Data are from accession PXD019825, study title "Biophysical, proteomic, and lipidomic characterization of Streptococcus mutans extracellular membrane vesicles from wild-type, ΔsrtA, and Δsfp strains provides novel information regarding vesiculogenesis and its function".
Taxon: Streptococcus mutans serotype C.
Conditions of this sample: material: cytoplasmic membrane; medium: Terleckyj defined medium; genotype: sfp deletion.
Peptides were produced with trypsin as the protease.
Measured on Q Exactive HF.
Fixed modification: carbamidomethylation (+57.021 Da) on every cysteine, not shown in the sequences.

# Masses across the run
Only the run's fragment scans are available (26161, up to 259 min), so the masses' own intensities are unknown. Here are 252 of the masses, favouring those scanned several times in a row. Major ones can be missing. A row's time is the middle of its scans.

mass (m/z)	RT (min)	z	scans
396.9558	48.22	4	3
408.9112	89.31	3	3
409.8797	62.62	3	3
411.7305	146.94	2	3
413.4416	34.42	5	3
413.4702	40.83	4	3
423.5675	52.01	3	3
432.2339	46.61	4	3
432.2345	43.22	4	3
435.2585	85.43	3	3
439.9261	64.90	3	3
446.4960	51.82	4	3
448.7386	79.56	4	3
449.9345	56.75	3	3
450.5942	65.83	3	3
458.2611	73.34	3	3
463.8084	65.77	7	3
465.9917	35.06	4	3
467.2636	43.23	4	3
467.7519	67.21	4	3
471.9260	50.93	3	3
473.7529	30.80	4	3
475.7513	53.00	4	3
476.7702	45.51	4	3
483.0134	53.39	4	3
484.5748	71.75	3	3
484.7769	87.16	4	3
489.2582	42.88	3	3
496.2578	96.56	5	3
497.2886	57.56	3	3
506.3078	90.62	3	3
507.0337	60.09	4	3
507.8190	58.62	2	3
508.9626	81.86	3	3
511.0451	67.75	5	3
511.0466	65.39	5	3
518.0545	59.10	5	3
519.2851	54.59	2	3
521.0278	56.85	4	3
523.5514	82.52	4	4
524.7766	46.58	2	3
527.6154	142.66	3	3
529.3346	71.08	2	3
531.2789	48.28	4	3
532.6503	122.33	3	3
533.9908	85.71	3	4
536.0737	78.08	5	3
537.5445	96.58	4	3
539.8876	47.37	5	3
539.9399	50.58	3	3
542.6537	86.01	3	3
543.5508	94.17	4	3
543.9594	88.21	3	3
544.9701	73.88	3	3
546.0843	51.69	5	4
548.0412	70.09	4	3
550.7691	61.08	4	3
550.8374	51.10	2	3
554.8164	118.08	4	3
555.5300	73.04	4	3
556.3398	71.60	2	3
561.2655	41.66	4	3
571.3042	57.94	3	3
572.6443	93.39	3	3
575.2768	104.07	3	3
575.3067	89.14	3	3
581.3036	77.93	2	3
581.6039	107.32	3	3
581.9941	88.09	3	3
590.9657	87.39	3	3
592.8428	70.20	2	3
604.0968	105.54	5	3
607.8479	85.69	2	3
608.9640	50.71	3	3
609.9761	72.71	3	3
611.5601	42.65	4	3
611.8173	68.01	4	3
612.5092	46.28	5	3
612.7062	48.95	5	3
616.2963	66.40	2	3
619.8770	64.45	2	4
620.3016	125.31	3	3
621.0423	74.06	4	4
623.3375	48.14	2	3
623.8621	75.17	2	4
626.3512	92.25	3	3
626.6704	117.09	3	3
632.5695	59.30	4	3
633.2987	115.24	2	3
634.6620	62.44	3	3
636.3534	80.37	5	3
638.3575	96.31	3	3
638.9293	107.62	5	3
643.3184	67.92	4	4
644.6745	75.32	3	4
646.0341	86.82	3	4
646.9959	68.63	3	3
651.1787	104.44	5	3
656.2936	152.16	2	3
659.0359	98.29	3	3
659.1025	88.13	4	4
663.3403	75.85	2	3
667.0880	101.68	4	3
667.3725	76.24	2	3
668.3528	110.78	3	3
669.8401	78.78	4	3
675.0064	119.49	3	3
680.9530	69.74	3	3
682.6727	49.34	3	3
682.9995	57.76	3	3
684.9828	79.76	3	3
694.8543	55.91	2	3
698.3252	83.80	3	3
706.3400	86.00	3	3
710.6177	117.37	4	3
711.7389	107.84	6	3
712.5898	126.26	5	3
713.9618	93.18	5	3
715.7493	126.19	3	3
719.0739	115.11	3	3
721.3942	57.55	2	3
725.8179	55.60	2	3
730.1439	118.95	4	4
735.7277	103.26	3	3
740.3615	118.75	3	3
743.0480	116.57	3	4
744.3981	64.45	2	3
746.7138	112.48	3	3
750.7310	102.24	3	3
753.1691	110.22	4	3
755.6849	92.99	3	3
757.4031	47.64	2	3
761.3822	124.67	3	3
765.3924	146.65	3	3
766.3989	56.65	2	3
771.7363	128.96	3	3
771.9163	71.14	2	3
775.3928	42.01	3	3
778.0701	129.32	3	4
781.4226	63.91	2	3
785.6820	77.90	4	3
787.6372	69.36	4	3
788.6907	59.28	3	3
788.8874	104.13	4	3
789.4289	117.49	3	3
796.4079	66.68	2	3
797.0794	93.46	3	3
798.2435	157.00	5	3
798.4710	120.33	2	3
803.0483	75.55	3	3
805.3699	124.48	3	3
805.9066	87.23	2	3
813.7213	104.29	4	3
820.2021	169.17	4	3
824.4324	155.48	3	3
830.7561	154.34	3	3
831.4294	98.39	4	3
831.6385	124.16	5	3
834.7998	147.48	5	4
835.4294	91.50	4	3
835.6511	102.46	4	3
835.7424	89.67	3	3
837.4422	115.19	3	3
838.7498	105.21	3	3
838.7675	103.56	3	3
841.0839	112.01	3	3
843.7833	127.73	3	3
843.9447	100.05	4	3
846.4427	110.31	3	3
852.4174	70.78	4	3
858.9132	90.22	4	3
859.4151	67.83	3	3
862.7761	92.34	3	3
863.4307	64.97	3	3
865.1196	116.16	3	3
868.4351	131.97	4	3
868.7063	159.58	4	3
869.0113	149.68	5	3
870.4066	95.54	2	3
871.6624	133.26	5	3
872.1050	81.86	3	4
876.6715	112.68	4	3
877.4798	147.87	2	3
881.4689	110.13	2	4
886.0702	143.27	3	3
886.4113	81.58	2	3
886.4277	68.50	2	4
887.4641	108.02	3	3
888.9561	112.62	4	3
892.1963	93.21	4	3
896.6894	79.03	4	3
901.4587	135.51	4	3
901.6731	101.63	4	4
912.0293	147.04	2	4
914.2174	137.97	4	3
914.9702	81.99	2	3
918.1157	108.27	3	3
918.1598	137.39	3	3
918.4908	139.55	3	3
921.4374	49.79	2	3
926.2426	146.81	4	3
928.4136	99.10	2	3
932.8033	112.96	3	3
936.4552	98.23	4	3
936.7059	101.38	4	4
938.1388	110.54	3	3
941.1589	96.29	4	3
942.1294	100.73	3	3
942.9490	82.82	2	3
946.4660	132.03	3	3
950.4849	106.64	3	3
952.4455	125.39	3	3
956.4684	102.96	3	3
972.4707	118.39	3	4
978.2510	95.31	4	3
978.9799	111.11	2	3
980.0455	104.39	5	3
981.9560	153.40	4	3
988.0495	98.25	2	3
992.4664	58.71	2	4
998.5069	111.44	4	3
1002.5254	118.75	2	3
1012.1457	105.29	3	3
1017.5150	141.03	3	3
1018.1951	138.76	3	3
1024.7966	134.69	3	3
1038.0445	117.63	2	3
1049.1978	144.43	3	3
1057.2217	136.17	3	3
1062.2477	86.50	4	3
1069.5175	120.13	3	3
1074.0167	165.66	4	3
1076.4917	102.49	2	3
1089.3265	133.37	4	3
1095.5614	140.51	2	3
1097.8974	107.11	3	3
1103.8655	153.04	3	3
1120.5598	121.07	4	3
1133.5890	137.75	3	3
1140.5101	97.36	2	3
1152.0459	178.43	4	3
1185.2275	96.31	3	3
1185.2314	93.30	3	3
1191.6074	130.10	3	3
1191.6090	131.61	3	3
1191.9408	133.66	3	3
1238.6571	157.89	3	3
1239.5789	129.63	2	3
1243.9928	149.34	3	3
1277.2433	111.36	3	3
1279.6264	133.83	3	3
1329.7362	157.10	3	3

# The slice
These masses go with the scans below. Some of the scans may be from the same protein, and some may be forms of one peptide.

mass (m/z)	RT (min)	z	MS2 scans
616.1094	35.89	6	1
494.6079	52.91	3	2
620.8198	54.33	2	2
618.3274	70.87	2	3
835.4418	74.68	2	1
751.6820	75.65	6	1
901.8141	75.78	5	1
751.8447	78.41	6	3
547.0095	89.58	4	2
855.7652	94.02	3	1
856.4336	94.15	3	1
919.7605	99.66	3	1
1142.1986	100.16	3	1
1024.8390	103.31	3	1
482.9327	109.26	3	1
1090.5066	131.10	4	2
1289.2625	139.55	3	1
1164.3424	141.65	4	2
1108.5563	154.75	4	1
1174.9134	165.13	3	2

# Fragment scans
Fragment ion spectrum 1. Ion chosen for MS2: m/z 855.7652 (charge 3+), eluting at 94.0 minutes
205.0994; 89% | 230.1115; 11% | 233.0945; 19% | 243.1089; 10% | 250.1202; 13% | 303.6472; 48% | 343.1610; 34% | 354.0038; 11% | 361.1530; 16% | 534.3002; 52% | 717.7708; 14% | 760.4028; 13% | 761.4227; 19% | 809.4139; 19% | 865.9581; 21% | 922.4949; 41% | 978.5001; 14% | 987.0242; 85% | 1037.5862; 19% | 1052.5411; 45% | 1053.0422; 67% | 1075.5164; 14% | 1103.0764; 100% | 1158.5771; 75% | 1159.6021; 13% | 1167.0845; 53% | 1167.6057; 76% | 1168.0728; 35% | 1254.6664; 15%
Peak labels:
m/z 205.0994: a2
m/z 230.1115: internal-QT
m/z 233.0945: b2
m/z 361.1530: b3
m/z 534.3002: y4
m/z 761.4227: y6
m/z 809.4139: y13(2+)
m/z 865.9581: y14(2+)
m/z 922.4949: y15(2+)
m/z 978.5001: y16-NH3(2+)
m/z 987.0242: y16(2+)
m/z 1052.5411: y17(2+)
m/z 1053.0422: y17(2+)+i
m/z 1103.0764: y18(2+)
m/z 1158.5771: y19-NH3(2+)
m/z 1167.0845: y19(2+)
Proposed peptide: TMQTMEIILRETNNENLPYVR
Confidence in the match: highly likely, 90%
From: Histidine phosphatase family protein (IGS65_008010, A0A0A8K891)

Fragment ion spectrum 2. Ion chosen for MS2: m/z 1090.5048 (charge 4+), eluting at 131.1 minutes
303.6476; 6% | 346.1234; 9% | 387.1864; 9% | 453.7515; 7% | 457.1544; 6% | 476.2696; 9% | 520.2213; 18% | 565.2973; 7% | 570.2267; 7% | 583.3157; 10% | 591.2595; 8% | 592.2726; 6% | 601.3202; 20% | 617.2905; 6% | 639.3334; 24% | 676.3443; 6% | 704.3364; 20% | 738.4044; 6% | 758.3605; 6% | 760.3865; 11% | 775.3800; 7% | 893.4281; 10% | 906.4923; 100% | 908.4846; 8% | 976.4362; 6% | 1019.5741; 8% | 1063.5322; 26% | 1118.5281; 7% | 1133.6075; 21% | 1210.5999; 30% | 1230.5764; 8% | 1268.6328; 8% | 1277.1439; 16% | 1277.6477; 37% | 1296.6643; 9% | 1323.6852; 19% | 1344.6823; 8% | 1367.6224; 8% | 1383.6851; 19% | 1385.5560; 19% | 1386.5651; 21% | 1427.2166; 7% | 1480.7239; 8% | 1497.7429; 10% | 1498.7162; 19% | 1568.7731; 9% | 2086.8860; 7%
Peak labels:
m/z 346.1234: internal-TED
m/z 453.7515: y8(2+)
m/z 476.2696: y4
m/z 520.2213: internal-PMYQ
m/z 591.2595: internal-PMYQA
m/z 639.3334: y5
m/z 738.4044: y6
m/z 906.4923: y8
m/z 1019.5741: y9
m/z 1133.6075: y10
m/z 1296.6643: y11
m/z 1386.5651: b12
m/z 1480.7239: y13-NH3
m/z 1497.7429: y13
m/z 1568.7731: y14
m/z 2086.8860: b18
Proposed peptide: DFDGYKPNNYGN(+0.98)IETEDIPMYQALANSYNIPAVYTLDK with an M+1 precursor
Confidence in the match: less likely, 35%
Also possible: DFDGYKPNN(+0.98)YGNIETEDIPMYQALANSYNIPAVYTLDK with an M+1 precursor (less likely, 25%); DFDGYKPN(+0.98)NYGNIETEDIPMYQALANSYNIPAVYTLDK with an M+1 precursor (less likely, 25%)
From: Penicillin-binding protein PBP2A (pbp2a, A0AAX1K1Z5)

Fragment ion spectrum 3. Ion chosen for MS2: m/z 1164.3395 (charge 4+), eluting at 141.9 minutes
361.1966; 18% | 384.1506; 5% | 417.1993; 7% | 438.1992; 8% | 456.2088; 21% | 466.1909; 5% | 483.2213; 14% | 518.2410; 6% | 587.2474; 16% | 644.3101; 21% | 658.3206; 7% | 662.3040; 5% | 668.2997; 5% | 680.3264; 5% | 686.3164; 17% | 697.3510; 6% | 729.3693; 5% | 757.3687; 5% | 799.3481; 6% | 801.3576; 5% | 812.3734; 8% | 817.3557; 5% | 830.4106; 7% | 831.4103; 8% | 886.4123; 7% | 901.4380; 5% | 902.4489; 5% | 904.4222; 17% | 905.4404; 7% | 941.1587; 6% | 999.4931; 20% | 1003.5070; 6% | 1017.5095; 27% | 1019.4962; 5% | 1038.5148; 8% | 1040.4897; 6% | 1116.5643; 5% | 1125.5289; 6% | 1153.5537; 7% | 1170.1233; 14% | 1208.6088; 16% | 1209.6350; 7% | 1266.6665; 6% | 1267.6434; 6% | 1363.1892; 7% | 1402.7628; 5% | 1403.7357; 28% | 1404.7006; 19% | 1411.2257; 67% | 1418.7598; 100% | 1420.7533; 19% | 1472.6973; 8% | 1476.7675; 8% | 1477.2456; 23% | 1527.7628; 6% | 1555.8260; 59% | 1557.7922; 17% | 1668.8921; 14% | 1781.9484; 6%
Peak labels: nothing assigned
Proposed peptide: none found

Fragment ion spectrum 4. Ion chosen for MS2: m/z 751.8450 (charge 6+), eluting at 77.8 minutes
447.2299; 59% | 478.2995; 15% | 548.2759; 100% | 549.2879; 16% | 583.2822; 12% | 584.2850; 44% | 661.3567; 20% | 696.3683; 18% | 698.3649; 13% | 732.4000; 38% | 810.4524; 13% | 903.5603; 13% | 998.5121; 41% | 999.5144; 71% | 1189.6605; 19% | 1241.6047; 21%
Peak labels:
m/z 447.2299: y4
m/z 548.2759: y5
m/z 661.3567: y6
m/z 732.4000: y7
Proposed peptide: VHYYHADSGELQVNRFEADKDGNWYYLDSN(+0.98)GEALTGSQR
Confidence in the match: less likely, 20%
Also possible: VHYYHADSGELQVNRFEADKDGNWYYLDSNGEALTGSQR with an M+1 precursor (less likely, 15%); VHYYHADSGELQVNRFEADKDGN(+0.98)WYYLDSNGEALTGSQR (less likely, 10%); VHYYHADSGELQVN(+0.98)RFEADKDGNWYYLDSNGEALTGSQR (less likely, 10%)
The extra dalton could be deamidation or an isotope peak.
From: Glucosyltransferase-S (gtfD, P49331), if the peptide is right

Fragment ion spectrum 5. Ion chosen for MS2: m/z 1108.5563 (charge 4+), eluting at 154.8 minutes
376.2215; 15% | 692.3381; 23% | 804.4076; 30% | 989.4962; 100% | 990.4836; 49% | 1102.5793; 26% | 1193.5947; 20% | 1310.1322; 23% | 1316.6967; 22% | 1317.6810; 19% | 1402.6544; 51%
Peak labels:
m/z 376.2215: y3
m/z 804.4076: y7
m/z 989.4962: y9
m/z 1102.5793: y10
m/z 1193.5947: b21(2+)
m/z 1316.6967: b12
m/z 1402.6544: y13
Proposed peptide: LVSIDFKEAVVDPDDRETLQDMTVQAINDALGQIEDATQK
Confidence in the match: about even, 60%
From: Nucleoid-associated protein SMU_394c (SMU_394c, Q8DVS3), if the peptide is right

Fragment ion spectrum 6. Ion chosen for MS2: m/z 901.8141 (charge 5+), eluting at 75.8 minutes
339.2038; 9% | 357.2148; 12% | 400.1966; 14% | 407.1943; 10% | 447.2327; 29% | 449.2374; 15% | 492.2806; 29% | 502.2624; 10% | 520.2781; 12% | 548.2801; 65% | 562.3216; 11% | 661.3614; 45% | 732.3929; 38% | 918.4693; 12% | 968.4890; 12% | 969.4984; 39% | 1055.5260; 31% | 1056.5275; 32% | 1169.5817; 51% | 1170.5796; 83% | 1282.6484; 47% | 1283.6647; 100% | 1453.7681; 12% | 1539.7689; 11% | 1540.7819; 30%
Peak labels:
m/z 400.1966: b3
m/z 447.2327: y4
m/z 548.2801: y5
m/z 661.3614: y6
m/z 732.3929: y7
m/z 918.4693: y9
Proposed peptide: VHYYHADSGELQVNRFEADKDGNWYYLDSNGEALTGSQR
Confidence in the match: about even, 60%
From: Glucosyltransferase-S (gtfD, P49331), if the peptide is right
Further peaks fit a co-eluting peptide: VYSGILNSGSYVLNTSK (2+), giving b4 407.1943, y4 449.2374, b5 520.2781, y5 562.3216, y11 1169.5817

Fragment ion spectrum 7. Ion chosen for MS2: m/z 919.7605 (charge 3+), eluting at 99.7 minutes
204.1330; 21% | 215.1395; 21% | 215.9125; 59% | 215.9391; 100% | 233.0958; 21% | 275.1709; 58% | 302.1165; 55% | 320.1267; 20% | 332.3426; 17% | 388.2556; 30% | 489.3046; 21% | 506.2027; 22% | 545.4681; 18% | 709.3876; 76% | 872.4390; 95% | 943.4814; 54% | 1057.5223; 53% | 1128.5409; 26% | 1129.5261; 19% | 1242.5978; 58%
Peak labels:
m/z 204.1330: y2
m/z 215.1395: internal-TL
m/z 233.0958: b2
m/z 275.1709: y3
m/z 302.1165: b3-H2O
m/z 320.1267: b3
m/z 388.2556: y4
m/z 489.3046: y5
m/z 709.3876: y7
m/z 872.4390: y8
m/z 943.4814: y9
m/z 1057.5223: y10
m/z 1242.5978: y12
Proposed peptide: MTSMMLGTFSNGTGVNANAYGYTLAGK
Confidence in the match: highly likely, 90%
From: Penicillin-binding protein PBP2A (pbp2a, A0AAX1K1Z5)

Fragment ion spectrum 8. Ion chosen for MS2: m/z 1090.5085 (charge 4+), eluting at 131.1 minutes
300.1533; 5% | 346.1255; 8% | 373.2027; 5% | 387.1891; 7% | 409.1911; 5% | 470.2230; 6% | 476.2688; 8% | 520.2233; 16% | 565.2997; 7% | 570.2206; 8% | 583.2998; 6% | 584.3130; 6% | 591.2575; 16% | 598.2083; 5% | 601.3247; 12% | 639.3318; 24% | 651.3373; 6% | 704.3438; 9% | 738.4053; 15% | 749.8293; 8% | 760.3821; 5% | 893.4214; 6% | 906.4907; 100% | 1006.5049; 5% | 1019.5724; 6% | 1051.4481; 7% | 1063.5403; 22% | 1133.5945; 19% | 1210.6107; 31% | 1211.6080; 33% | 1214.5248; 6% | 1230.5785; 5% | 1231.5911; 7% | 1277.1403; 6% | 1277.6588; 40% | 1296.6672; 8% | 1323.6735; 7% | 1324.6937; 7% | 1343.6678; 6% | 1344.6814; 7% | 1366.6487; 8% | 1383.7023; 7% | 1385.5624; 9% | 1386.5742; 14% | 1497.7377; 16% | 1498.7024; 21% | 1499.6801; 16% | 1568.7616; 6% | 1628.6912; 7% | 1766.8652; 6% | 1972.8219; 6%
Peak labels:
m/z 346.1255: internal-TED
m/z 476.2688: y4
m/z 520.2233: internal-PMYQ
m/z 570.2206: a5
m/z 591.2575: internal-PMYQA
m/z 598.2083: b5
m/z 639.3318: y5
m/z 704.3438: internal-PMYQAL
m/z 738.4053: y6
m/z 749.8293: b13(2+)
m/z 906.4907: y8
m/z 1019.5724: y9
m/z 1051.4481: b9
m/z 1133.5945: y10
m/z 1214.5248: b10
m/z 1296.6672: y11
m/z 1383.7023: y12
m/z 1385.5624: b12
m/z 1386.5742: b12+i
m/z 1497.7377: y13
m/z 1568.7616: y14
m/z 1972.8219: b17
Proposed peptide: DFDGYKPNNYGNIETEDIPMYQALANSYNIPAVYTLDK with an M+2 precursor
Confidence in the match: about even, 50%
Also possible: DFDGYKPNNYGNIETEDIPMYQ(+0.98)ALANSYNIPAVYTLDK with an M+1 precursor (less likely, 20%); DFDGYKPNNYGN(+0.98)IETEDIPMYQALANSYNIPAVYTLDK with an M+1 precursor (less likely, 10%)
The extra dalton could be deamidation or an isotope peak.
From: Penicillin-binding protein PBP2A (pbp2a, A0AAX1K1Z5)

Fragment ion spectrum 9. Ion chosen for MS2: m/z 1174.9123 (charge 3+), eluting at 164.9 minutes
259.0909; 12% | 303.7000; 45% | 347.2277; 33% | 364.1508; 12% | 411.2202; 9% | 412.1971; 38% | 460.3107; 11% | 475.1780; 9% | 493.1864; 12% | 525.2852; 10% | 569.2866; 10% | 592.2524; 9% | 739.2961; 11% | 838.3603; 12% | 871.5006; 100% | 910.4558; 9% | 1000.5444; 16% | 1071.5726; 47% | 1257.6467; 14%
Peak labels:
m/z 259.0909: internal-EE
m/z 347.2277: y3
m/z 364.1508: b3
m/z 411.2202: internal-PELA
m/z 412.1971: internal-PWQ
m/z 460.3107: y4
m/z 475.1780: b4-H2O
m/z 493.1864: b4
m/z 569.2866: internal-PELAAS
m/z 592.2524: b5
m/z 838.3603: b7-H2O
m/z 871.5006: y7
m/z 1000.5444: y8
m/z 1071.5726: y9
m/z 1257.6467: y10
Proposed peptide: SFEEVTYPELAASIVEVDTANWAEPWQILSK
Confidence in the match: highly likely, 90%
From: Histidine phosphatase family protein (IGS65_008010, A0A0A8K891)

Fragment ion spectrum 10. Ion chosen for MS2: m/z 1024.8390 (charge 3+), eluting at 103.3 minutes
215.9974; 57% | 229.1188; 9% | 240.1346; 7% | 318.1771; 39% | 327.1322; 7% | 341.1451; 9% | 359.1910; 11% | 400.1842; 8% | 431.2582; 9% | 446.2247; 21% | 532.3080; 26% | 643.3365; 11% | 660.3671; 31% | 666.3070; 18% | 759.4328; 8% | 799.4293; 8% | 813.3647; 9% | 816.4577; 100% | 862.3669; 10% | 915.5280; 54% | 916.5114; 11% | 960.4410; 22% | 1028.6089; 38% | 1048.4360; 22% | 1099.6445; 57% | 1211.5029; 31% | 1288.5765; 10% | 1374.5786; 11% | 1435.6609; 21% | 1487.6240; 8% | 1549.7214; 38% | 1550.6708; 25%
Peak labels:
m/z 318.1771: y3
m/z 327.1322: internal-YY
m/z 431.2582: y4
m/z 532.3080: y5
m/z 643.3365: y6-NH3
m/z 660.3671: y6
m/z 759.4328: y7
m/z 799.4293: y8-NH3
m/z 816.4577: y8
m/z 862.3669: b8
m/z 915.5280: y9
m/z 1028.6089: y10
m/z 1048.4360: b9
m/z 1099.6445: y11
m/z 1211.5029: b10
m/z 1374.5786: b11
Proposed peptide: FANDKNGDWYYLNSDGIALVGVQTINGK
Confidence in the match: highly likely, 90%
From: Glucosyltransferase-S (gtfD, P49331)
Further peaks fit a co-eluting peptide: VEGNVNFDNVFFGYSPDK (2+), giving b2 229.1188, y3 359.1910, b4 400.1842, y4 446.2247, y6 666.3070, y8 960.4410, y11 1288.5765

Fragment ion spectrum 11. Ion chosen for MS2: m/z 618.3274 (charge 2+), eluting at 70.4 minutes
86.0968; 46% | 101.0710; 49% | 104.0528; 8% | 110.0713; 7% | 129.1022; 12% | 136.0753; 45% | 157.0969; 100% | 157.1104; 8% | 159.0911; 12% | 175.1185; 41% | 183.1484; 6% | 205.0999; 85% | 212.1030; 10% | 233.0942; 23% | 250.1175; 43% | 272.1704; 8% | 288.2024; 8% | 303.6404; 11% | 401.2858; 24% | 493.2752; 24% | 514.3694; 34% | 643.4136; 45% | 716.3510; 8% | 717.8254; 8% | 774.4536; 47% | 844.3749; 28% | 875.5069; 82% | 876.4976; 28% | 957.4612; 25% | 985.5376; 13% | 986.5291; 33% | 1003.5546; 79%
Peak labels:
m/z 86.0968: imm(L/I)
m/z 101.0710: imm(Q)
m/z 104.0528: imm(M)
m/z 175.1185: y1
m/z 205.0999: a2
m/z 233.0942: b2
m/z 288.2024: y2
m/z 401.2858: y3
m/z 493.2752: y8-H2O(2+)
m/z 514.3694: y4
m/z 643.4136: y5
m/z 774.4536: y6
m/z 875.5069: y7
m/z 985.5376: y8-H2O
m/z 986.5291: y8-NH3
m/z 1003.5546: y8
Proposed peptide: TMQTMEIILR
Confidence in the match: almost certain, 99%
From: Histidine phosphatase family protein (IGS65_008010, A0A0A8K891)

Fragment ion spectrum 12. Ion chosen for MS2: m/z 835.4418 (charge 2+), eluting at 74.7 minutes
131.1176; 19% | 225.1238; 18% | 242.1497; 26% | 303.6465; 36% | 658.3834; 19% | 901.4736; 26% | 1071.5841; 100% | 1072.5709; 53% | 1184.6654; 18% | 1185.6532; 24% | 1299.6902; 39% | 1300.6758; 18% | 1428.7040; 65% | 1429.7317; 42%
Peak labels:
m/z 225.1238: b2-NH3
m/z 242.1497: b2
m/z 658.3834: y5
m/z 901.4736: y7
m/z 1071.5841: y9
m/z 1184.6654: y10
m/z 1299.6902: y11
Proposed peptide: IQEDLGLQDQEILR
Confidence in the match: highly likely, 90%
From: bis(5'-nucleosyl)-tetraphosphatase (symmetrical) (yqeK, A0AAX1K272)

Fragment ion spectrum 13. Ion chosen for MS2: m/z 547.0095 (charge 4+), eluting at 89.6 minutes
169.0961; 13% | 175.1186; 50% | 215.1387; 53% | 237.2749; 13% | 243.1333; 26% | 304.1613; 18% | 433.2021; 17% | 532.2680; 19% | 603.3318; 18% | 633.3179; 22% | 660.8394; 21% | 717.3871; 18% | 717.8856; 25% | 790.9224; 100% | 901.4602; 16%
Peak labels:
m/z 175.1186: y1
m/z 215.1387: a2
m/z 243.1333: b2
m/z 304.1613: y2
m/z 433.2021: y3
m/z 633.3179: y5
Proposed peptide: EIAVCQFFYAADHLSEER
Confidence in the match: highly likely, 90%
From: Uridine phosphorylase (SMU_2126c, Q8DRT9)

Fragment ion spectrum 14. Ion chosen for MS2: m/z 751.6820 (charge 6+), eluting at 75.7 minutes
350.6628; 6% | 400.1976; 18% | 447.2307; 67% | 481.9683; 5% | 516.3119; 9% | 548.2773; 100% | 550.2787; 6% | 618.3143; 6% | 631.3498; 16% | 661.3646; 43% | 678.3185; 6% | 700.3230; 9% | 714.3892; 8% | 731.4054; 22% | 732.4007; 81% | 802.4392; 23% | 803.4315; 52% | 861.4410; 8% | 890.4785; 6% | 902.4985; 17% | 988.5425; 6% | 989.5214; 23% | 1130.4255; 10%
Peak labels:
m/z 350.6628: b5(2+)
m/z 400.1976: b3
m/z 447.2307: y4
m/z 548.2773: y5
m/z 661.3646: y6
m/z 700.3230: b5
m/z 714.3892: y7-H2O
m/z 732.4007: y7
m/z 861.4410: y8
Proposed peptide: VHYYHADSGELQVNRFEADKDGNWYYLDSNGEALTGSQR
Confidence in the match: about even, 60%
From: Glucosyltransferase-S (gtfD, P49331), if the peptide is right

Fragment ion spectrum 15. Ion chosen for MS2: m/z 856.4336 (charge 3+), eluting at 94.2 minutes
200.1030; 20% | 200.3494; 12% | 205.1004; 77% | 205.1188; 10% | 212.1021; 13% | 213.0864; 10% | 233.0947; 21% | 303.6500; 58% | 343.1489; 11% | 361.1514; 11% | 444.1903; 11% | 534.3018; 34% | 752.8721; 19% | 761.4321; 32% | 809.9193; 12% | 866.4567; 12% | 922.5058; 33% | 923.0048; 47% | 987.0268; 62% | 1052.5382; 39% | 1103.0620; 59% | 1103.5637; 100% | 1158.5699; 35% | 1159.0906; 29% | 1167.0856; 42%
Peak labels:
m/z 205.1004: a2
m/z 233.0947: b2
m/z 343.1489: b3-H2O
m/z 361.1514: b3
m/z 444.1903: b4-H2O
m/z 534.3018: y4
m/z 752.8721: y12(2+)
m/z 761.4321: y6
m/z 922.5058: y15(2+)
m/z 923.0048: y15(2+)+i
m/z 987.0268: y16(2+)
m/z 1052.5382: y17(2+)
m/z 1103.0620: y18(2+)
m/z 1103.5637: y18(2+)+i
m/z 1158.5699: y19-NH3(2+)
m/z 1167.0856: y19(2+)
Proposed peptide: TMQTMEIILRETNNENLPYVR with an M+2 precursor
Confidence in the match: highly likely, 90%
From: Histidine phosphatase family protein (IGS65_008010, A0A0A8K891)

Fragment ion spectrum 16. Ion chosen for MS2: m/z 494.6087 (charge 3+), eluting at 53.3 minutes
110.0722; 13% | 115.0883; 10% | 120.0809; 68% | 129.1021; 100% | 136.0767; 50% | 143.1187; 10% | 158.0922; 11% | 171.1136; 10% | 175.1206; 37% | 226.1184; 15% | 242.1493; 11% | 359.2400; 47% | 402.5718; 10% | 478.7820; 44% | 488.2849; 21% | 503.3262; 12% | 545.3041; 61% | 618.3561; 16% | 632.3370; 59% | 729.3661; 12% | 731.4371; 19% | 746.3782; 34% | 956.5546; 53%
Peak labels:
m/z 120.0809: imm(F)
m/z 136.0767: imm(Y)
m/z 158.0922: y1-NH3
m/z 175.1206: y1
m/z 359.2400: y3
m/z 488.2849: y4
m/z 545.3041: y5
m/z 632.3370: y6
m/z 746.3782: y7
Proposed peptide: LKYFLANSGELAR
Confidence in the match: almost certain, 98%
From: Glucosyltransferase-S (gtfD, P49331)

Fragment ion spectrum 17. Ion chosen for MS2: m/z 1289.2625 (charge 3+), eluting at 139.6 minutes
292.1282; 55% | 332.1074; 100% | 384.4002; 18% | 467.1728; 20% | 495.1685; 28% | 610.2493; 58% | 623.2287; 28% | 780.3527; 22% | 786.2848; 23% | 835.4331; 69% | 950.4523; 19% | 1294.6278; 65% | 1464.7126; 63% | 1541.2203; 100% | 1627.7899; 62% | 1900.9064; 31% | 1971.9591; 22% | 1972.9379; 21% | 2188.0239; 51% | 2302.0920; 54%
Peak labels:
m/z 292.1282: internal-YQ
m/z 332.1074: b3
m/z 467.1728: a4
m/z 495.1685: b4
m/z 623.2287: b5
m/z 786.2848: b6
m/z 835.4331: y7
m/z 950.4523: y8
m/z 1294.6278: y11
m/z 1464.7126: y13
m/z 1627.7899: y14
m/z 1900.9064: y17
m/z 1971.9591: y18
m/z 2188.0239: y20
Proposed peptide: TDDYQYPSYFDAVISEASSVYGISEKDIVNNGYR
Confidence in the match: highly likely, 90%
From: Penicillin-binding protein PBP2A (pbp2a, A0AAX1K1Z5)

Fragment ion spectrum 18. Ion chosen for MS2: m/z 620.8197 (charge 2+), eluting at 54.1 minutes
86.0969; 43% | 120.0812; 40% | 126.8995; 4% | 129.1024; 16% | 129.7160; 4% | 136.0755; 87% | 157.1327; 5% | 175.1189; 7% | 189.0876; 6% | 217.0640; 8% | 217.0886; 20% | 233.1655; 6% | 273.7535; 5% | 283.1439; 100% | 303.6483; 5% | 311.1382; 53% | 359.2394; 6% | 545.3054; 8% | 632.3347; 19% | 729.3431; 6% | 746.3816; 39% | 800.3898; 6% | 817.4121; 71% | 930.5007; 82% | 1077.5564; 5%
Compared with scan 16, this peptide measures about 241.18 Da lighter. The peaks in common include scan 16's y1, y3, y5, y6 and y7.
Peak labels:
m/z 86.0969: imm(L/I)
m/z 120.0812: imm(F)
m/z 136.0755: imm(Y)
m/z 175.1189: y1
m/z 283.1439: a2
m/z 311.1382: b2
m/z 359.2394: y3
m/z 545.3054: y5
m/z 632.3347: y6
m/z 729.3431: y7-NH3
m/z 746.3816: y7
m/z 800.3898: y8-NH3
m/z 817.4121: y8
m/z 930.5007: y9
m/z 1077.5564: y10
Proposed peptide: YFLANSGELAR
Confidence in the match: almost certain, 99%
From: Glucosyltransferase-S (gtfD, P49331)

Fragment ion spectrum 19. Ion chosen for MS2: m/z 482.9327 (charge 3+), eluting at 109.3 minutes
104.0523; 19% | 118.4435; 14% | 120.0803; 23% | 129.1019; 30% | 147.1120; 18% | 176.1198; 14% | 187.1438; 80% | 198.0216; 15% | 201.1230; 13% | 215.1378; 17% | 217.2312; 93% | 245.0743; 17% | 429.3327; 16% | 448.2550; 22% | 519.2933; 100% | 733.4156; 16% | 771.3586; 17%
Peak labels:
m/z 104.0523: imm(M)
m/z 129.1019: y1-H2O
m/z 147.1120: y1
m/z 187.1438: a2
m/z 215.1378: b2
m/z 245.0743: internal-DE
m/z 448.2550: y4
m/z 519.2933: y5
Proposed peptide: LTLDEAATLAGMLK
Confidence in the match: highly likely, 90%
From: Penicillin-binding protein PBP2A (pbp2a, A0AAX1K1Z5)

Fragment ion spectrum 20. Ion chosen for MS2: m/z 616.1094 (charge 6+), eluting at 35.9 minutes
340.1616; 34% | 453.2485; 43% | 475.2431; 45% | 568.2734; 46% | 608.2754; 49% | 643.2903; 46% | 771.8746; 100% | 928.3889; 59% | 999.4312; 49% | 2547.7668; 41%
Peak labels:
m/z 340.1616: internal-PQN
m/z 475.2431: y3
m/z 568.2734: internal-PQNLD
m/z 608.2754: b5
m/z 643.2903: y11(2+)
m/z 928.3889: y7
m/z 999.4312: y8
Proposed peptide: NIDHQDSKEVENGMPQNLDNQASQASDNHYHR
Confidence in the match: about even, 60%
From: Penicillin-binding protein PBP2A (pbp2a, A0AAX1K1Z5), if the peptide is right

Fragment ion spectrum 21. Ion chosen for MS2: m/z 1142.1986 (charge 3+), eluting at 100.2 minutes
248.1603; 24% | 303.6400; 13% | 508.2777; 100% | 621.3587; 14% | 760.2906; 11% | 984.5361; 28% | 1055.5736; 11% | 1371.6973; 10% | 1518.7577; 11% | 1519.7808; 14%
Peak labels:
m/z 248.1603: y2
m/z 508.2777: y4
m/z 621.3587: y5
m/z 760.2906: b6
m/z 984.5361: y8
m/z 1055.5736: y9
m/z 1371.6973: y12
m/z 1518.7577: y13
Proposed peptide: TDENHYLNDSSSGTASNIFSTQASYILPYTK
Confidence in the match: highly likely, 90%
From: Penicillin-binding protein PBP2A (pbp2a, A0AAX1K1Z5)

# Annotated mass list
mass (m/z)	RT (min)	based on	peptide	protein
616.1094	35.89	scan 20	NIDHQDSKEVENGMPQNLDNQASQASDNHYHR (uncertain)	pbp2a, if the peptide is right
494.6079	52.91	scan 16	LKYFLANSGELAR	gtfD
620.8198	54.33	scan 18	YFLANSGELAR	gtfD
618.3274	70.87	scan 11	TMQTMEIILR	Histidine phosphatase family protein (A0A0A8K891)
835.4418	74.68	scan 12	IQEDLGLQDQEILR	yqeK
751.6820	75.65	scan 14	VHYYHADSGELQVNRFEADKDGNWYYLDSNGEALTGSQR (uncertain)	gtfD, if the peptide is right
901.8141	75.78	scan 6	VHYYHADSGELQVNRFEADKDGNWYYLDSNGEALTGSQR (uncertain)	gtfD, if the peptide is right
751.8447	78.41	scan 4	VHYYHADSGELQVNRFEADKDGNWYYLDSN(+0.98)GEALTGSQR (only a guess)	gtfD, if the peptide is right
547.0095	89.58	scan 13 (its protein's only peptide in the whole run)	EIAVCQFFYAADHLSEER	Uridine phosphorylase (Q8DRT9) (rests on one peptide)
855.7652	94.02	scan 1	TMQTMEIILRETNNENLPYVR	Histidine phosphatase family protein (A0A0A8K891)
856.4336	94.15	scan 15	TMQTMEIILRETNNENLPYVR with an M+2 precursor	Histidine phosphatase family protein (A0A0A8K891)
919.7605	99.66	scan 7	MTSMMLGTFSNGTGVNANAYGYTLAGK	pbp2a
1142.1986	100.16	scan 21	TDENHYLNDSSSGTASNIFSTQASYILPYTK	pbp2a
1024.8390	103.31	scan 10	FANDKNGDWYYLNSDGIALVGVQTINGK	gtfD
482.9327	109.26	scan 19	LTLDEAATLAGMLK	pbp2a
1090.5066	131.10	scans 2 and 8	DFDGYKPNNYGNIETEDIPMYQALANSYNIPAVYTLDK with an M+2 precursor (uncertain)	pbp2a
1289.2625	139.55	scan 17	TDDYQYPSYFDAVISEASSVYGISEKDIVNNGYR	pbp2a
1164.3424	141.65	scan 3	unassigned	-
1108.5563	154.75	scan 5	LVSIDFKEAVVDPDDRETLQDMTVQAINDALGQIEDATQK (uncertain)	SMU_394c, if the peptide is right
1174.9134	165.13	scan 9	SFEEVTYPELAASIVEVDTANWAEPWQILSK	Histidine phosphatase family protein (A0A0A8K891)

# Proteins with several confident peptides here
- Scans 1, 9, 11 and 15: 3 peptides of Histidine phosphatase family protein (IGS65_008010, A0A0A8K891). These scans cover residues 63-83 and 119-149 of its 236 residues.
- Scans 2, 7, 8, 17, 19 and 21: 5 peptides of Penicillin-binding protein PBP2A (pbp2a, A0AAX1K1Z5). These scans cover residues 259-272, 328-361, 466-503, 591-617 and 653-683 of its 758 residues. Scan 20 may belong here too.
- Scans 10, 16 and 18: 3 peptides of Glucosyltransferase-S (gtfD, P49331). These scans cover residues 1249-1276 and 1298-1310 of its 1462 residues. Scans 4, 6 and 14 may belong here too.